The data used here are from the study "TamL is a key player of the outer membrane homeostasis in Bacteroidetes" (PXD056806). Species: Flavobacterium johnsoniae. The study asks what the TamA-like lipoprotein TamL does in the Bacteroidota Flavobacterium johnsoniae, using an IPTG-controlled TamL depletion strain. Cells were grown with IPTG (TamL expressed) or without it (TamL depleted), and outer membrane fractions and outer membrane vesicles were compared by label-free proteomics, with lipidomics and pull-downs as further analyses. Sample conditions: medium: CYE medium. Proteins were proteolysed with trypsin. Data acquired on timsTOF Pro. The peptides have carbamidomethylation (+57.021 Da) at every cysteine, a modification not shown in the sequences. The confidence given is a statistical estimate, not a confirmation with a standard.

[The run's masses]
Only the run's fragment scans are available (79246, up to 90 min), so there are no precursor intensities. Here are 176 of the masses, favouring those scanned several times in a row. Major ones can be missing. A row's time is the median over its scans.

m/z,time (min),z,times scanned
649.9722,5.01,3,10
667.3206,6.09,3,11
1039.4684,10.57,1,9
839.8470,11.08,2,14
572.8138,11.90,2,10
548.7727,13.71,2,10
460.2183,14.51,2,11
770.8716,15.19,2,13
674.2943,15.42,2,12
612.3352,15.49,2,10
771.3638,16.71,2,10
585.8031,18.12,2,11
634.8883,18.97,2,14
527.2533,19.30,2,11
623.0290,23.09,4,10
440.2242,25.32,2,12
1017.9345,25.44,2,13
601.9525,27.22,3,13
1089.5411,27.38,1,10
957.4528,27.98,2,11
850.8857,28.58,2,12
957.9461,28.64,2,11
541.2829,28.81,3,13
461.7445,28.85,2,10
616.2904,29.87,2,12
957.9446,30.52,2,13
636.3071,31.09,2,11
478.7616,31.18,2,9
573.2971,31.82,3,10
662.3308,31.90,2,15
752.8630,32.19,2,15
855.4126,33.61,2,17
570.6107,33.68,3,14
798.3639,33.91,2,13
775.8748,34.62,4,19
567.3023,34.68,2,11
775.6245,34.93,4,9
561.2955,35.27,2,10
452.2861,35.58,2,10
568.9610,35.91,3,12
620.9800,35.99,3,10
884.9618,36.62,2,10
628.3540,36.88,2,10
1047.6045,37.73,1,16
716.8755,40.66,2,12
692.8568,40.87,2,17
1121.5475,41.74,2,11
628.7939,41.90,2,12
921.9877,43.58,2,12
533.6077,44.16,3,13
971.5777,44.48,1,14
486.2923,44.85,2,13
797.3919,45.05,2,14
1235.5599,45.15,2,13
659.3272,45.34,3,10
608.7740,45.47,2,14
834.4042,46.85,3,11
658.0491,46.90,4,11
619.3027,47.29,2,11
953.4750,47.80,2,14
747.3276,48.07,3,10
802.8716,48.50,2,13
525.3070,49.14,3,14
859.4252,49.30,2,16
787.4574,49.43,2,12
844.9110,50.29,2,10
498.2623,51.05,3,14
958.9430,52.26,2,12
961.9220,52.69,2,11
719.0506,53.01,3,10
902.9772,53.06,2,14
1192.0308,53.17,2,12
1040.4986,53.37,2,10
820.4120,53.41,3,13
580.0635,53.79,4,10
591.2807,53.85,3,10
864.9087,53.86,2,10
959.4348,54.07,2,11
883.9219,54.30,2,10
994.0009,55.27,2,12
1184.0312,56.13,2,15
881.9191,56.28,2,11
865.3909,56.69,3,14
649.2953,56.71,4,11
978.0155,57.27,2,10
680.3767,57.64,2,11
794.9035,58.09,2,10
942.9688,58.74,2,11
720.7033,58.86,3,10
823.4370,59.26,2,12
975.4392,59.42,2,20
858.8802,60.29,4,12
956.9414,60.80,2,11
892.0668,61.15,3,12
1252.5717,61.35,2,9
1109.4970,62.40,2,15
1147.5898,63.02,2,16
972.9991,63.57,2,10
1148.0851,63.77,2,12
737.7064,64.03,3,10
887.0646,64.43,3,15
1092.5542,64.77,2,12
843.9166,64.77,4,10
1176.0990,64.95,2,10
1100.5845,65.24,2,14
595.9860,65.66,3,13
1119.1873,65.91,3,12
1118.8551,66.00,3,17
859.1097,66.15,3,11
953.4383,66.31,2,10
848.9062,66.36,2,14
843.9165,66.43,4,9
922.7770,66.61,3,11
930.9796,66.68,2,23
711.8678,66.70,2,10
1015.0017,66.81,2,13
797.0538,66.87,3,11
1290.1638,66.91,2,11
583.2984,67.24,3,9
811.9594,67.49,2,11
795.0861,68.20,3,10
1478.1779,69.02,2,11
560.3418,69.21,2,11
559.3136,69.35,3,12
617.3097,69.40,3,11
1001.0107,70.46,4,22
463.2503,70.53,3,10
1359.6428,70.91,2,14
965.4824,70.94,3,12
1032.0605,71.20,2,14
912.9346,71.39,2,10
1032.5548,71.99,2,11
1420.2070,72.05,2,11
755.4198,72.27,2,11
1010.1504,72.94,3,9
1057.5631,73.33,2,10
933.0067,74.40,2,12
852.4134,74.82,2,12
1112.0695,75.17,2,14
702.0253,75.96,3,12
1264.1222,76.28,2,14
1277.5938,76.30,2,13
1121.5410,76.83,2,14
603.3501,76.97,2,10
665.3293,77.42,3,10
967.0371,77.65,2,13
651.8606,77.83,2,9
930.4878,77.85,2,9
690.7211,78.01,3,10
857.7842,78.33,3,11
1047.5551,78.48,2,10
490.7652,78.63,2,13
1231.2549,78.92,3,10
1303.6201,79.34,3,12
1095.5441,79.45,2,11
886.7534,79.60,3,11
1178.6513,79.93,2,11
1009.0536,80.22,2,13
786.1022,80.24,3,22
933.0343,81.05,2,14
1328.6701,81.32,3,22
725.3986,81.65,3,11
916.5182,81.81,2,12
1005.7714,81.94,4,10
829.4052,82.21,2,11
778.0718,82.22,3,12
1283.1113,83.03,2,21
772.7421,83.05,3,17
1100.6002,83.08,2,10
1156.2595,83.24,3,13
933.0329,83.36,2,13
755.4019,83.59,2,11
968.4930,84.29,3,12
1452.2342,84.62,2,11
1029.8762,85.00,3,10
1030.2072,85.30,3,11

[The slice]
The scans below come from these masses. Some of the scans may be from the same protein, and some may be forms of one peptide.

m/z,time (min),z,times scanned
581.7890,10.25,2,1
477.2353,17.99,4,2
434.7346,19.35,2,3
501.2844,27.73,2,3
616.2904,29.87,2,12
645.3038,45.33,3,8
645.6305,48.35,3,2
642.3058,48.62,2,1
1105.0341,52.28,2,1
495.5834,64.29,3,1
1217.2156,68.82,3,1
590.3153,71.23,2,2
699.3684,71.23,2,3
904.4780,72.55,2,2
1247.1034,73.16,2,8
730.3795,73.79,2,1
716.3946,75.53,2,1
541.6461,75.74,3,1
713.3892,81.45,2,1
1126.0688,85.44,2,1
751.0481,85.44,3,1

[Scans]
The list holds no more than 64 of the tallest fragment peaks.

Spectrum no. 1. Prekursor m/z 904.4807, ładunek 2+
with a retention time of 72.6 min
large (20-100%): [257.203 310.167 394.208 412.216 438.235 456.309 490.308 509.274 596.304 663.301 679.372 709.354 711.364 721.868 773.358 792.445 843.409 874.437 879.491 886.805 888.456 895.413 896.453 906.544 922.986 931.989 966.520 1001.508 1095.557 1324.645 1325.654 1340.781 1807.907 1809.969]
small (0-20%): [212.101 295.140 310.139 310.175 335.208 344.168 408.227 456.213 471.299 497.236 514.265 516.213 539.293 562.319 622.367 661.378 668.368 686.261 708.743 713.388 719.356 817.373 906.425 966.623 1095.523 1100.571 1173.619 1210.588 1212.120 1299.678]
First choice: GISILNDQ(+0.98)SSLGLAQYK
Confidence: firm, 99%
From: Protease-4 (SAMN05444388_101194, A0A1M5G010)
Fragment matches: 310.175 y2; 438.235 y3; 509.274 y4; 622.367 y5; 679.372 y6; 713.388 b7; 719.356 y13^2; 879.491 y8; 966.520 y9; 1095.557 y10; 1210.588 y11; 1299.678 b13; 1324.645 y12

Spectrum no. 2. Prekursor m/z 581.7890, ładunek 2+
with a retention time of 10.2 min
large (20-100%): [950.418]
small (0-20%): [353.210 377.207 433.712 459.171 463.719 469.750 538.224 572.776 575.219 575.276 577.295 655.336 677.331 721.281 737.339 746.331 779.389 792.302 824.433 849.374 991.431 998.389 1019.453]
First choice: VITGDNADTTR
Confidence: good, 90%
From: Ca2+-transporting ATPase (SAMN05444388_12334, A0A1M5W523)
Fragment matches: 377.207 y3; 572.776 parent-H2O^2; 677.331 y6; 849.374 y8; 950.418 y9

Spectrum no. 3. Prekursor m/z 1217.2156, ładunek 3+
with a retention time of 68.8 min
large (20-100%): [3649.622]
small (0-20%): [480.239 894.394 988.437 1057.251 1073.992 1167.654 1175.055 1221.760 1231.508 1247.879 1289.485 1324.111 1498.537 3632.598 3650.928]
First choice: not identified

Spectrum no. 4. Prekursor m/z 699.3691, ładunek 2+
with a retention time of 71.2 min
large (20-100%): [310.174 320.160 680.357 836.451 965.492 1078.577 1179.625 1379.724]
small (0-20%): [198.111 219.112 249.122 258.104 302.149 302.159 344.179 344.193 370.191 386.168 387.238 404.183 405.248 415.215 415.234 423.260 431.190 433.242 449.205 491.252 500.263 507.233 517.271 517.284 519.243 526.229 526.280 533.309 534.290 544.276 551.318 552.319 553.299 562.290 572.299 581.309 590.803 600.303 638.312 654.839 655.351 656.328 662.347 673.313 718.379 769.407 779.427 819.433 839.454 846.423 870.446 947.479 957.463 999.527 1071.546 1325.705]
First choice: AFTLEGVEQIYK
Confidence: firm, 99%
From: Protease-4 (SAMN05444388_101194, A0A1M5G010)
Fragment matches: 219.112 b2; 249.122 int. FT; 302.149 b3-H2O; 310.174 y2; 320.160 b3; 344.179 int. TLE; 405.248 y3-H2O; 415.234 b4-H2O; 423.260 y3; 433.242 b4; 491.252 int. FTLE; 533.309 y4-H2O; 534.290 y4-NH3; 544.276 b5-H2O; 551.318 y4; 562.290 b5; 581.309 y10-H2O^2; 654.839 y11-H2O^2; 662.347 y5-H2O; 680.357 y5; 718.379 b7; 779.427 y6; 819.433 y7-NH3; 836.451 y7; 947.479 y8-H2O; 957.463 b9-H2O; 965.492 y8; 1071.546 b10-NH3; 1078.577 y9; 1179.625 y10

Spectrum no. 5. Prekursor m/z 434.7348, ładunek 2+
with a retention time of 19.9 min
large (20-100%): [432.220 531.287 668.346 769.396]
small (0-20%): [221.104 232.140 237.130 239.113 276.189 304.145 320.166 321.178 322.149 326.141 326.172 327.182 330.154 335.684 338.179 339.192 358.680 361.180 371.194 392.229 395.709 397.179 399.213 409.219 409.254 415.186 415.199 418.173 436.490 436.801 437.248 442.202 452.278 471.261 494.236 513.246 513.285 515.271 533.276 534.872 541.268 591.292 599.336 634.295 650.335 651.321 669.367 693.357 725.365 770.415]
First choice: VTHVAEGR
Confidence: firm, 99%
From: Protease-4 (SAMN05444388_101194, A0A1M5G010)
Fragment matches: 221.104 int. TH-H2O; 232.140 y2; 239.113 int. TH; 320.166 b3-H2O; 338.179 b3; 361.180 y3; 409.219 int. THVA; 409.254 a4; 415.199 y4-NH3; 432.220 y4; 437.248 b4; 513.285 y5-H2O; 531.287 y5; 650.335 y6-H2O; 651.321 y6-NH3; 668.346 y6; 769.396 y7

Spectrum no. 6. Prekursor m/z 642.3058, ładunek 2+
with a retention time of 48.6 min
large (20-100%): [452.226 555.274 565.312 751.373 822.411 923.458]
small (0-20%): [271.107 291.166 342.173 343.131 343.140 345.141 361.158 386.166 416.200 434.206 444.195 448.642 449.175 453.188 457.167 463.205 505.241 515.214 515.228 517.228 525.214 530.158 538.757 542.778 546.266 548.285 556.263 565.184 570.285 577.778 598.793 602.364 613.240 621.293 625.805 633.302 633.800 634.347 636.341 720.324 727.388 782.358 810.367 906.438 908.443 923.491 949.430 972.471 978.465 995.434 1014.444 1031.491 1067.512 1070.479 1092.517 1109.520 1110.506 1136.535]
First choice: SSWTADALYNR
Confidence: firm, 99%
From: Hypothetical lipoprotein (Fjoh_4082, A5FCI3)
Fragment matches: 343.140 b3-H2O; 444.195 b4-H2O; 452.226 y3; 515.228 b5-H2O; 546.266 y9-H2O^2; 548.285 y4-NH3; 555.274 y9^2; 565.312 y4; 598.793 y10^2; 633.302 parent-H2O^2; 633.800 parent-NH3^2; 636.341 y5; 751.373 y6; 822.411 y7; 906.438 y8-NH3; 923.458 y8; 995.434 b9; 1092.517 y9-NH3; 1109.520 y9

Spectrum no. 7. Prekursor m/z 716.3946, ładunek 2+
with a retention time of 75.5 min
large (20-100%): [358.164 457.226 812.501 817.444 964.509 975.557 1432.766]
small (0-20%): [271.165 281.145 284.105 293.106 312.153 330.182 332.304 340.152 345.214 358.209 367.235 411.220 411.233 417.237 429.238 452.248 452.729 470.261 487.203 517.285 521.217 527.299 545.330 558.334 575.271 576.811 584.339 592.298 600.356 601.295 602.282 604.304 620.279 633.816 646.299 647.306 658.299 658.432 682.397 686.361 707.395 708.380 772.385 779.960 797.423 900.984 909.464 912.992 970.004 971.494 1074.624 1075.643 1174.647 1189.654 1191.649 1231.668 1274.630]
First choice: ELDVYPGLSLGLR
Confidence: firm, 99%
From: Outer membrane protein beta-barrel domain-containing protein (SAMN05444388_10882, A0A1M5RBA5) (or a close relative)
Fragment matches: 340.152 b3-H2O; 358.164 b3; 457.226 b4; 545.330 y5; 602.282 b5-H2O; 658.432 y6; 707.395 parent-H2O^2; 812.501 y8; 975.557 y9; 1074.624 y10; 1189.654 y11
Probable second peptide in the scan: TTGPLFTLADIER (2+, m/z 717.38): 470.261 b5; 964.509 y8; 1174.647 y10; 1231.668 y11

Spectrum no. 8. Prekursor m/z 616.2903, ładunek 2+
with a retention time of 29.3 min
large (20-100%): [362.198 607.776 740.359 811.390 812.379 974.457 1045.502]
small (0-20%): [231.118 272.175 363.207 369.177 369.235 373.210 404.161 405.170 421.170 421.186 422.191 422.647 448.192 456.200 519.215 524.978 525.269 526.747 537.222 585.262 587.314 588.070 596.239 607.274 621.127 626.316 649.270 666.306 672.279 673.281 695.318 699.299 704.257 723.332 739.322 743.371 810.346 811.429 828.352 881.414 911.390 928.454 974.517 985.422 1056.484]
First choice: WAYANTYSQK
Confidence: firm, 99%
From: Protease-4 (SAMN05444388_101194, A0A1M5G010)
Fragment matches: 362.198 y3; 421.186 b3; 525.269 y4; 607.274 parent-H2O^2; 607.776 parent-NH3^2; 626.316 y5; 723.332 y6-NH3; 740.359 y6; 811.390 y7; 974.457 y8; 1045.502 y9

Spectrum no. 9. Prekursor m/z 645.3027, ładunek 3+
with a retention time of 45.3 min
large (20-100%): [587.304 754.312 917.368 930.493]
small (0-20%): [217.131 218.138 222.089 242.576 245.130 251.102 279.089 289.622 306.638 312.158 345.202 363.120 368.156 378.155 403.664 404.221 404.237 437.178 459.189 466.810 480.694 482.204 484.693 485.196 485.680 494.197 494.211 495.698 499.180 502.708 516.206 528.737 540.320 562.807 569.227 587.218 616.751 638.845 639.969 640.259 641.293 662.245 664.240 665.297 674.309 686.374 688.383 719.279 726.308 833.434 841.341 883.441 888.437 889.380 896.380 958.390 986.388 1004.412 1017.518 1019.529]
First choice: THENSANYSPFVPVDEK
Confidence: firm, 99%
From: Protease-4 (SAMN05444388_101194, A0A1M5G010)
Fragment matches: 217.131 int. PF-CO; 245.130 int. PF; 251.102 int. YS; 312.158 int. PVD; 368.156 b3; 459.189 b8^2; 482.204 b4; 494.197 b9-NH3^2; 502.708 b9^2; 540.320 int. PFVPV; 569.227 b5; 587.304 y5; 640.259 b6; 665.297 b12-H2O^2; 674.309 b12^2; 686.374 y6; 754.312 b7; 833.434 y7; 889.380 a8; 917.368 b8; 930.493 y8; 986.388 b9-H2O; 1004.412 b9; 1017.518 y9

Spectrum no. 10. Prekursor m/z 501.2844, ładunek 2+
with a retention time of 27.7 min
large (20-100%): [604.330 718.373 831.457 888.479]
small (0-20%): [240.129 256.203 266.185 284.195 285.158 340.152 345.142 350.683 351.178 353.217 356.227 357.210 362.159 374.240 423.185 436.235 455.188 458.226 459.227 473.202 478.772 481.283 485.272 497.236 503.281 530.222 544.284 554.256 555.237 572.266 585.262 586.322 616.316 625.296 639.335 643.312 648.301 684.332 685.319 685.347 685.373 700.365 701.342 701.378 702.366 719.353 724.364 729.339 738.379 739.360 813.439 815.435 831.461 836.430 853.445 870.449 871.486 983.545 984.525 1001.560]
First choice: LGINTEQVK
Confidence: firm, 99%
From: Protease-4 (SAMN05444388_101194, A0A1M5G010)
Fragment matches: 256.203 a3; 266.185 b3-H2O; 284.195 b3; 285.158 int. GIN; 345.142 int. NTE; 350.683 y6-H2O^2; 351.178 y6-NH3^2; 356.227 y3-H2O; 357.210 y3-NH3; 374.240 y3; 458.226 int. INTE; 473.202 int. NTEQ; 485.272 y4-H2O; 503.281 y4; 586.322 y5-H2O; 604.330 y5; 700.365 y6-H2O; 701.342 y6-NH3; 718.373 y6; 738.379 b7-H2O; 739.360 b7-NH3; 813.439 y7-H2O; 831.457 y7; 888.479 y8; 1001.560 parent

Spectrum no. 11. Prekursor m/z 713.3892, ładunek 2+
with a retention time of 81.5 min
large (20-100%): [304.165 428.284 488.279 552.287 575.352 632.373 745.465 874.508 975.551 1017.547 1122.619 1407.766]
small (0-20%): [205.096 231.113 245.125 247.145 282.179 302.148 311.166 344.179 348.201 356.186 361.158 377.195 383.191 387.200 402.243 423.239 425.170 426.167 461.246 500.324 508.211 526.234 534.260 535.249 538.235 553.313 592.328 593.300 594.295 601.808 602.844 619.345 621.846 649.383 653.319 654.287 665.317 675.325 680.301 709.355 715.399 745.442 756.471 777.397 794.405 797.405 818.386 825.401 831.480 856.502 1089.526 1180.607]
First choice: FGVFTELGFPIAK
Confidence: tentative, 50%
Not ruled out: FGVFTEIGFPIAK - tentative, 50%
Leucine and isoleucine cannot be told apart here.
From: Outer membrane protein beta-barrel domain-containing protein (SAMN05444388_10882, A0A1M5RBA5)
Fragment matches, taking the likeliest candidate: 205.096 b2; 247.145 int. VF; 282.179 int. PIA; 302.148 int. GFP; 304.165 b3; 344.179 int. TEL; 428.284 y4; 488.279 y9^2; 552.287 b5; 575.352 y5; 602.844 y11-NH3^2; 632.373 y6; 745.465 y7; 794.405 b7; 856.502 y8-H2O; 874.508 y8; 975.551 y9; 1122.619 y10

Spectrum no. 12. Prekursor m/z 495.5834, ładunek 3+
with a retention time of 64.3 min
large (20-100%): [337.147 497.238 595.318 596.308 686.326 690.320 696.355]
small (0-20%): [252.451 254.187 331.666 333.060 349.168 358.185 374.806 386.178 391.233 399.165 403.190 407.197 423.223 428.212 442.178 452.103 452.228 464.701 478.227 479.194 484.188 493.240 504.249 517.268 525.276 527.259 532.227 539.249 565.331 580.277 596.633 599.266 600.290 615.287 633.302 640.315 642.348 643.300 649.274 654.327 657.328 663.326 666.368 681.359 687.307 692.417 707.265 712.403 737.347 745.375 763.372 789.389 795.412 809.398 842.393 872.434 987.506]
First choice: YKDPWVTVFSDK
Confidence: firm, 99%
From: Protease-4 (SAMN05444388_101194, A0A1M5G010)
Fragment matches: 337.147 b5-NH3^2; 349.168 y3; 399.165 int. DPW; 407.197 b3; 478.227 y4-H2O; 504.249 b4; 527.259 int. KDPW; 595.318 y5; 690.320 b5; 696.355 y6; 789.389 b6; 795.412 y7; 872.434 b7-H2O

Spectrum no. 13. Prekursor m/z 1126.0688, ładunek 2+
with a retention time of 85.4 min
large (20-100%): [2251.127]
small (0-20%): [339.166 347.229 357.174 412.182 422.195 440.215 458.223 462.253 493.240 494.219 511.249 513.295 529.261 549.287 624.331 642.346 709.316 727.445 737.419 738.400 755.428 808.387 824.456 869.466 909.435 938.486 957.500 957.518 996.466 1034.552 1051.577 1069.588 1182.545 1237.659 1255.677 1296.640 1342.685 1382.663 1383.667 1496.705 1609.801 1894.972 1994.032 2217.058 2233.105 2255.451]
First choice: EQVTALLNSIWSTVCSDISK
Confidence: firm, 99%
From: Protease-4 (SAMN05444388_101194, A0A1M5G010)
Fragment matches: 339.166 b3-H2O; 347.229 y3; 357.174 b3; 440.215 b4-H2O; 458.223 b4; 462.253 y4; 511.249 b5-H2O; 529.261 b5; 549.287 y5; 624.331 b6-H2O; 642.346 b6; 709.316 y6; 737.419 b7-H2O; 738.400 b7-NH3; 755.428 b7; 808.387 y7; 869.466 b8; 909.435 y8; 938.486 b9-H2O; 996.466 y9; 1051.577 b10-H2O; 1069.588 b10; 1182.545 y10; 1237.659 b11-H2O; 1255.677 b11; 1342.685 b12; 1382.663 y12; 1496.705 y13; 1609.801 y14; 1894.972 y17; 1994.032 y18; 2251.127 parent

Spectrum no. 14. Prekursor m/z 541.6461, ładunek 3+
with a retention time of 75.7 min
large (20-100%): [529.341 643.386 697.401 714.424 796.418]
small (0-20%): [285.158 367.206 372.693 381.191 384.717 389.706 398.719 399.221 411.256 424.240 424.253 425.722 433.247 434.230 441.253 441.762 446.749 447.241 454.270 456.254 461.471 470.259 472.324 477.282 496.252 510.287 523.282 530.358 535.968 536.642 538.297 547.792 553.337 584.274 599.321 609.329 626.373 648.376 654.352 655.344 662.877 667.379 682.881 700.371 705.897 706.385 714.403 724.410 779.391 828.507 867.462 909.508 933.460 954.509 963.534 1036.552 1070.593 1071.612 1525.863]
First choice: PVDKLNEIANGLLAR
Confidence: firm, 99%
From: Protease-4 (SAMN05444388_101194, A0A1M5G010)
Fragment matches: 389.706 b7-H2O^2; 398.719 b7^2; 399.221 b7^2 iso1; 446.749 b8-NH3^2; 470.259 y9-NH3^2; 472.324 y4; 529.341 y5; 535.968 parent-NH3^3; 547.792 b10^2; 553.337 b5; 643.386 y6; 667.379 b6; 697.401 y7-NH3; 714.424 y7; 779.391 b7-NH3; 796.418 b7; 909.508 b8; 1070.593 y10; 1525.863 y14

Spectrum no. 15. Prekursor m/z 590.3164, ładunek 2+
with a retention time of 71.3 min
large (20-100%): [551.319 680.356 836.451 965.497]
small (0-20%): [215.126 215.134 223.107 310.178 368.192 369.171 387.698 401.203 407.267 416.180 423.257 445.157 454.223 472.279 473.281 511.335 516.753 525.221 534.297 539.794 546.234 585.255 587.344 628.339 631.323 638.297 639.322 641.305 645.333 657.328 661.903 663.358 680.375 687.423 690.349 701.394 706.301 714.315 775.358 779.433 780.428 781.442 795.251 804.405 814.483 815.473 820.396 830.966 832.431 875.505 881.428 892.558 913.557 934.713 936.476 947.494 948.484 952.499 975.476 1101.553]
Compared with scan 4, this peptide measures about 218.11 Da lighter. Shared peaks include scan 4's y2, y3, y4, y5, y6, y7 and y8.
First choice: TLEGVEQIYK
Confidence: firm, 99%
From: Protease-4 (SAMN05444388_101194, A0A1M5G010)
Fragment matches: 310.178 y2; 401.203 b4; 423.257 y3; 534.297 y4-NH3; 539.794 y9^2; 551.319 y4; 680.356 y5; 779.433 y6; 836.451 y7; 947.494 y8-H2O; 965.497 y8

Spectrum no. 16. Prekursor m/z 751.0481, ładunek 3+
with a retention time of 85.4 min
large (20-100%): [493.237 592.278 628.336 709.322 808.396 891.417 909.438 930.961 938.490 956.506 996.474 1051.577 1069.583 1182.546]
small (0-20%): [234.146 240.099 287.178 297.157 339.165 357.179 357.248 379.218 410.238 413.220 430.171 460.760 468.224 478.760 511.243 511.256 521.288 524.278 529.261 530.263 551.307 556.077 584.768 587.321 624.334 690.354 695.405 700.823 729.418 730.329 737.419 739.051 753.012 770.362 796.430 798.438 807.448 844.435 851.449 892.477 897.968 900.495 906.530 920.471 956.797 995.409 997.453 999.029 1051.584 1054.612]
The same neutral mass as scan 13, at another charge and at about the same time. The peaks in common include that scan's b3, b5, b10, y6, y7, y8, y9 and y10.
First choice: EQVTALLNSIWSTVCSDISK
Confidence: good, 90%
From: Protease-4 (SAMN05444388_101194, A0A1M5G010)
Fragment matches: 234.146 y2; 240.099 b2-H2O; 339.165 b3-H2O; 357.179 b3; 511.256 b5-H2O; 529.261 b5; 624.334 b6-H2O; 709.322 y6; 737.419 b7-H2O; 808.396 y7; 851.449 b8-H2O; 891.417 y8-H2O; 909.438 y8; 938.490 b9-H2O; 956.506 b9; 996.474 y9; 1051.577 b10-H2O; 1069.583 b10; 1182.546 y10

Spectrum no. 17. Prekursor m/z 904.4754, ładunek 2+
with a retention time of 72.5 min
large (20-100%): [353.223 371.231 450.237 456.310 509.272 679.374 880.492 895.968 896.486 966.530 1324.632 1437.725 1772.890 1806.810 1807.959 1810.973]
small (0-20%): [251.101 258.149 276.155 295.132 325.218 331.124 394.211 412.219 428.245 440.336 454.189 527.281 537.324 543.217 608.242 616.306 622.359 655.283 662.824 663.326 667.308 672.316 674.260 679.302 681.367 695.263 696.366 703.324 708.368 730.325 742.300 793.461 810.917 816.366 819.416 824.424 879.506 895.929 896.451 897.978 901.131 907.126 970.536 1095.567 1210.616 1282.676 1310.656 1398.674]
The same precursor as scan 1 and at about the same time. The peaks in common include scan 1's y4, y5, y6, y8, y9, y10 and y12.
First choice: GISILNDQ(+0.98)SSLGLAQYK
Confidence: firm, 98%
From: Protease-4 (SAMN05444388_101194, A0A1M5G010)
Fragment matches: 258.149 b3; 353.223 b4-H2O; 371.231 b4; 509.272 y4; 622.359 y5; 662.824 y12^2; 663.326 y12^2 iso1; 679.374 y6; 696.366 b7-NH3; 810.917 y15-NH3^2; 819.416 y15^2; 824.424 b8-H2O; 879.506 y8; 895.968 parent-NH3^2; 966.530 y9; 1095.567 y10; 1210.616 y11; 1282.676 b13-NH3; 1324.632 y12; 1437.725 y13; 1807.959 parent

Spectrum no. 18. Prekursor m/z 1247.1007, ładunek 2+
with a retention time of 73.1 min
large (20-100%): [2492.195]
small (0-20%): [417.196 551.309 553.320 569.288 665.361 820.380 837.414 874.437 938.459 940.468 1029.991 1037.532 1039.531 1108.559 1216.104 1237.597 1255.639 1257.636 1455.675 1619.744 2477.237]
First choice: no peptide assigned
Some peaks fit a peptide that may have been co-isolated: VTTDVAANTSNYFAVTGDNGSLFK (2+, m/z 1246.60): 417.196 b4; 665.361 y6; 837.414 y8; 938.459 y9; 1037.532 y10; 1108.559 y11; 1255.639 y12; 1455.675 b14

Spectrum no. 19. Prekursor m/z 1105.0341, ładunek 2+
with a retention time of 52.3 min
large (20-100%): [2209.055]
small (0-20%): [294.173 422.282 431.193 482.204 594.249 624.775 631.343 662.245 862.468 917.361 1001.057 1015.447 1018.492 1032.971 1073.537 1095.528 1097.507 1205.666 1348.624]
Relative to scan 9, the neutral mass is about 275.17 Da heavier. Recurring here: scan 9's b4 and b8. Shifted by that mass: scan 9's y5 to 862.468 (y7 here), y8 to 1205.666 (y10 here).
First choice: THENSANYSPFVPVDEKFK
Confidence: good, 90%
From: Protease-4 (SAMN05444388_101194, A0A1M5G010)
Fragment matches: 422.282 y3; 482.204 b4; 624.775 b11^2; 862.468 y7; 917.361 b8; 1205.666 y10

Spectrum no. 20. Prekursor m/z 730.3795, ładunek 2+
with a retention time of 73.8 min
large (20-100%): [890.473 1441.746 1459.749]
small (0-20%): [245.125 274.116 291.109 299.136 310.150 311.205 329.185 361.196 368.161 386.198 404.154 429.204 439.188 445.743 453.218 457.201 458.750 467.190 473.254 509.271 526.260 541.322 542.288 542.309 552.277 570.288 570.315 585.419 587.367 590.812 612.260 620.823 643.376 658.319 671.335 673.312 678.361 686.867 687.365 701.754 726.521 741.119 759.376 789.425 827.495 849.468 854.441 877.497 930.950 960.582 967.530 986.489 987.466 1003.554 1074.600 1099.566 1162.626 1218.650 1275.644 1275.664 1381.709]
First choice: SPGGSALTSDLIWR
Confidence: firm, 99%
From: Protease-4 (SAMN05444388_101194, A0A1M5G010)
Fragment matches: 299.136 b4; 329.185 int. GSAL; 361.196 y2; 368.161 b5-H2O; 439.188 b6-H2O; 445.743 y7^2; 457.201 b6; 552.277 b7-H2O; 570.288 b7; 587.367 y4; 671.335 b8; 678.361 y13-NH3^2; 686.867 y13^2; 687.365 y13^2 iso1; 789.425 y6; 890.473 y7; 986.489 b11; 1003.554 y8; 1074.600 y9; 1099.566 b12; 1218.650 y11; 1275.664 y12; 1459.749 parent

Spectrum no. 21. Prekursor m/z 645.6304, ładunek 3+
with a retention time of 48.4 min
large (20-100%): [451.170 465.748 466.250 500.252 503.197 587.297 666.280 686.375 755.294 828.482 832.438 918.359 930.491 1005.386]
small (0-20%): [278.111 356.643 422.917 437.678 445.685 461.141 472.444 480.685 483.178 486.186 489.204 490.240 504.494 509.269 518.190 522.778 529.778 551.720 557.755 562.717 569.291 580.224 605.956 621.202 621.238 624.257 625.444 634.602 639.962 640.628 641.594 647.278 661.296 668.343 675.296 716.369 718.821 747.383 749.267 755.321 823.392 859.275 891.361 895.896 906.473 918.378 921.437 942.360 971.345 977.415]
Against scan 9, the neutral mass is about 0.98 Da heavier. Recurring here: that scan's y5, y6 and y8. Moved by the same mass, divided by the ion's charge: scan 9's b4 to 483.178, b7 to 755.294, b8 to 918.359, b9 to 1005.386, b9^2 to 503.197.
First choice: THEN(+0.98)SANYSPFVPVDEK
Confidence: tentative, 60%
Not ruled out: THENSAN(+0.98)YSPFVPVDEK - speculative, 25%; other - speculative, 15%
The site of the modification is ambiguous.
From: Protease-4 (SAMN05444388_101194, A0A1M5G010)
Fragment matches, taking the likeliest candidate: 278.111 int. NY; 451.170 b8-NH3^2; 465.748 y8^2; 483.178 b4; 500.252 y9-H2O^2; 503.197 b9^2; 509.269 y9^2; 551.720 b10^2; 569.291 y5-H2O; 587.297 y5; 639.962 parent-NH3^3; 666.280 b12-NH3^2; 686.375 y6; 755.294 b7; 918.359 b8; 930.491 y8; 1005.386 b9

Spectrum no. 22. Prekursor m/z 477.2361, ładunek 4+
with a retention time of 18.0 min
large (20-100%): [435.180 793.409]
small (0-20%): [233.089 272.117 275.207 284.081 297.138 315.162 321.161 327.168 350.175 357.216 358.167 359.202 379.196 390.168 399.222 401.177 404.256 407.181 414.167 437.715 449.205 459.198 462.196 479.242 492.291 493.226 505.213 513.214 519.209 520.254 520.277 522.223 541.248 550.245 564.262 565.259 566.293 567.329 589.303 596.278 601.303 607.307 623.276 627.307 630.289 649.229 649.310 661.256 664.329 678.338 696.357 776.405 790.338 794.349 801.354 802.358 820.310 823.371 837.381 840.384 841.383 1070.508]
First choice: IKDYSTQNYPEYEKK
Confidence: firm, 99%
From: Protease-4 (SAMN05444388_101194, A0A1M5G010)
Fragment matches: 275.207 y2; 357.216 b3; 390.168 int. YPE; 404.256 y3; 519.209 int. PEYE; 520.277 b4; 589.303 b5-H2O; 607.307 b5; 678.338 y5-H2O; 696.357 y5; 793.409 y6; 1070.508 y8

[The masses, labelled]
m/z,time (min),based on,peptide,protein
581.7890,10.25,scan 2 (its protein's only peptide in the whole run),VITGDNADTTR,Ca2+-transporting ATPase (A0A1M5W523) (rests on one peptide)
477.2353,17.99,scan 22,IKDYSTQNYPEYEKK,Protease-4 (A0A1M5G010)
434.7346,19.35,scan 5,VTHVAEGR,Protease-4 (A0A1M5G010)
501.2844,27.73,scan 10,LGINTEQVK,Protease-4 (A0A1M5G010)
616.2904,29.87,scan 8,WAYANTYSQK,Protease-4 (A0A1M5G010)
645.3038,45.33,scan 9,THENSANYSPFVPVDEK,Protease-4 (A0A1M5G010)
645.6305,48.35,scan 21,THEN(+0.98)SANYSPFVPVDEK (site uncertain),Protease-4 (A0A1M5G010)
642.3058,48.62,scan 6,SSWTADALYNR,Hypothetical lipoprotein (A5FCI3)
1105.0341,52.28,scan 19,THENSANYSPFVPVDEKFK,Protease-4 (A0A1M5G010)
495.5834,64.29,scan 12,YKDPWVTVFSDK,Protease-4 (A0A1M5G010)
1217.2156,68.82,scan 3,unknown,-
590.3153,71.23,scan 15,TLEGVEQIYK,Protease-4 (A0A1M5G010)
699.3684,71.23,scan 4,AFTLEGVEQIYK,Protease-4 (A0A1M5G010)
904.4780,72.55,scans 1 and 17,GISILNDQ(+0.98)SSLGLAQYK,Protease-4 (A0A1M5G010)
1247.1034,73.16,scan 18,unknown,-
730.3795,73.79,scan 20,SPGGSALTSDLIWR,Protease-4 (A0A1M5G010)
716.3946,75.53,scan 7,ELDVYPGLSLGLR,Outer membrane protein beta-barrel domain-containing protein (A0A1M5RBA5) (or a close relative)
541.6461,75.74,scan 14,PVDKLNEIANGLLAR,Protease-4 (A0A1M5G010)
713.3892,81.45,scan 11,FGVFTELGFPIAK (I or L uncertain),Outer membrane protein beta-barrel domain-containing protein (A0A1M5RBA5)
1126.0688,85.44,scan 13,EQVTALLNSIWSTVCSDISK,Protease-4 (A0A1M5G010)
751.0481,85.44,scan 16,EQVTALLNSIWSTVCSDISK,Protease-4 (A0A1M5G010)

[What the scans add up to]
- Scans 1, 4, 5, 8, 9, 10, 12, 13, 14, 15, 16, 17, 19, 20, 21 and 22: 13 peptides of Protease-4 (SAMN05444388_101194, A0A1M5G010). These scans cover residues 61-72, 95-111, 128-137, 205-224, 229-243, 350-363, 423-462, 465-472 and 518-532 of its 585 residues.
- Scans 7 and 11: 2 peptides of Outer membrane protein beta-barrel domain-containing protein (SAMN05444388_10882, A0A1M5RBA5). These scans cover residues 111-123 and 139-151 of its 177 residues. 1 of the peptides could also come from a close relative.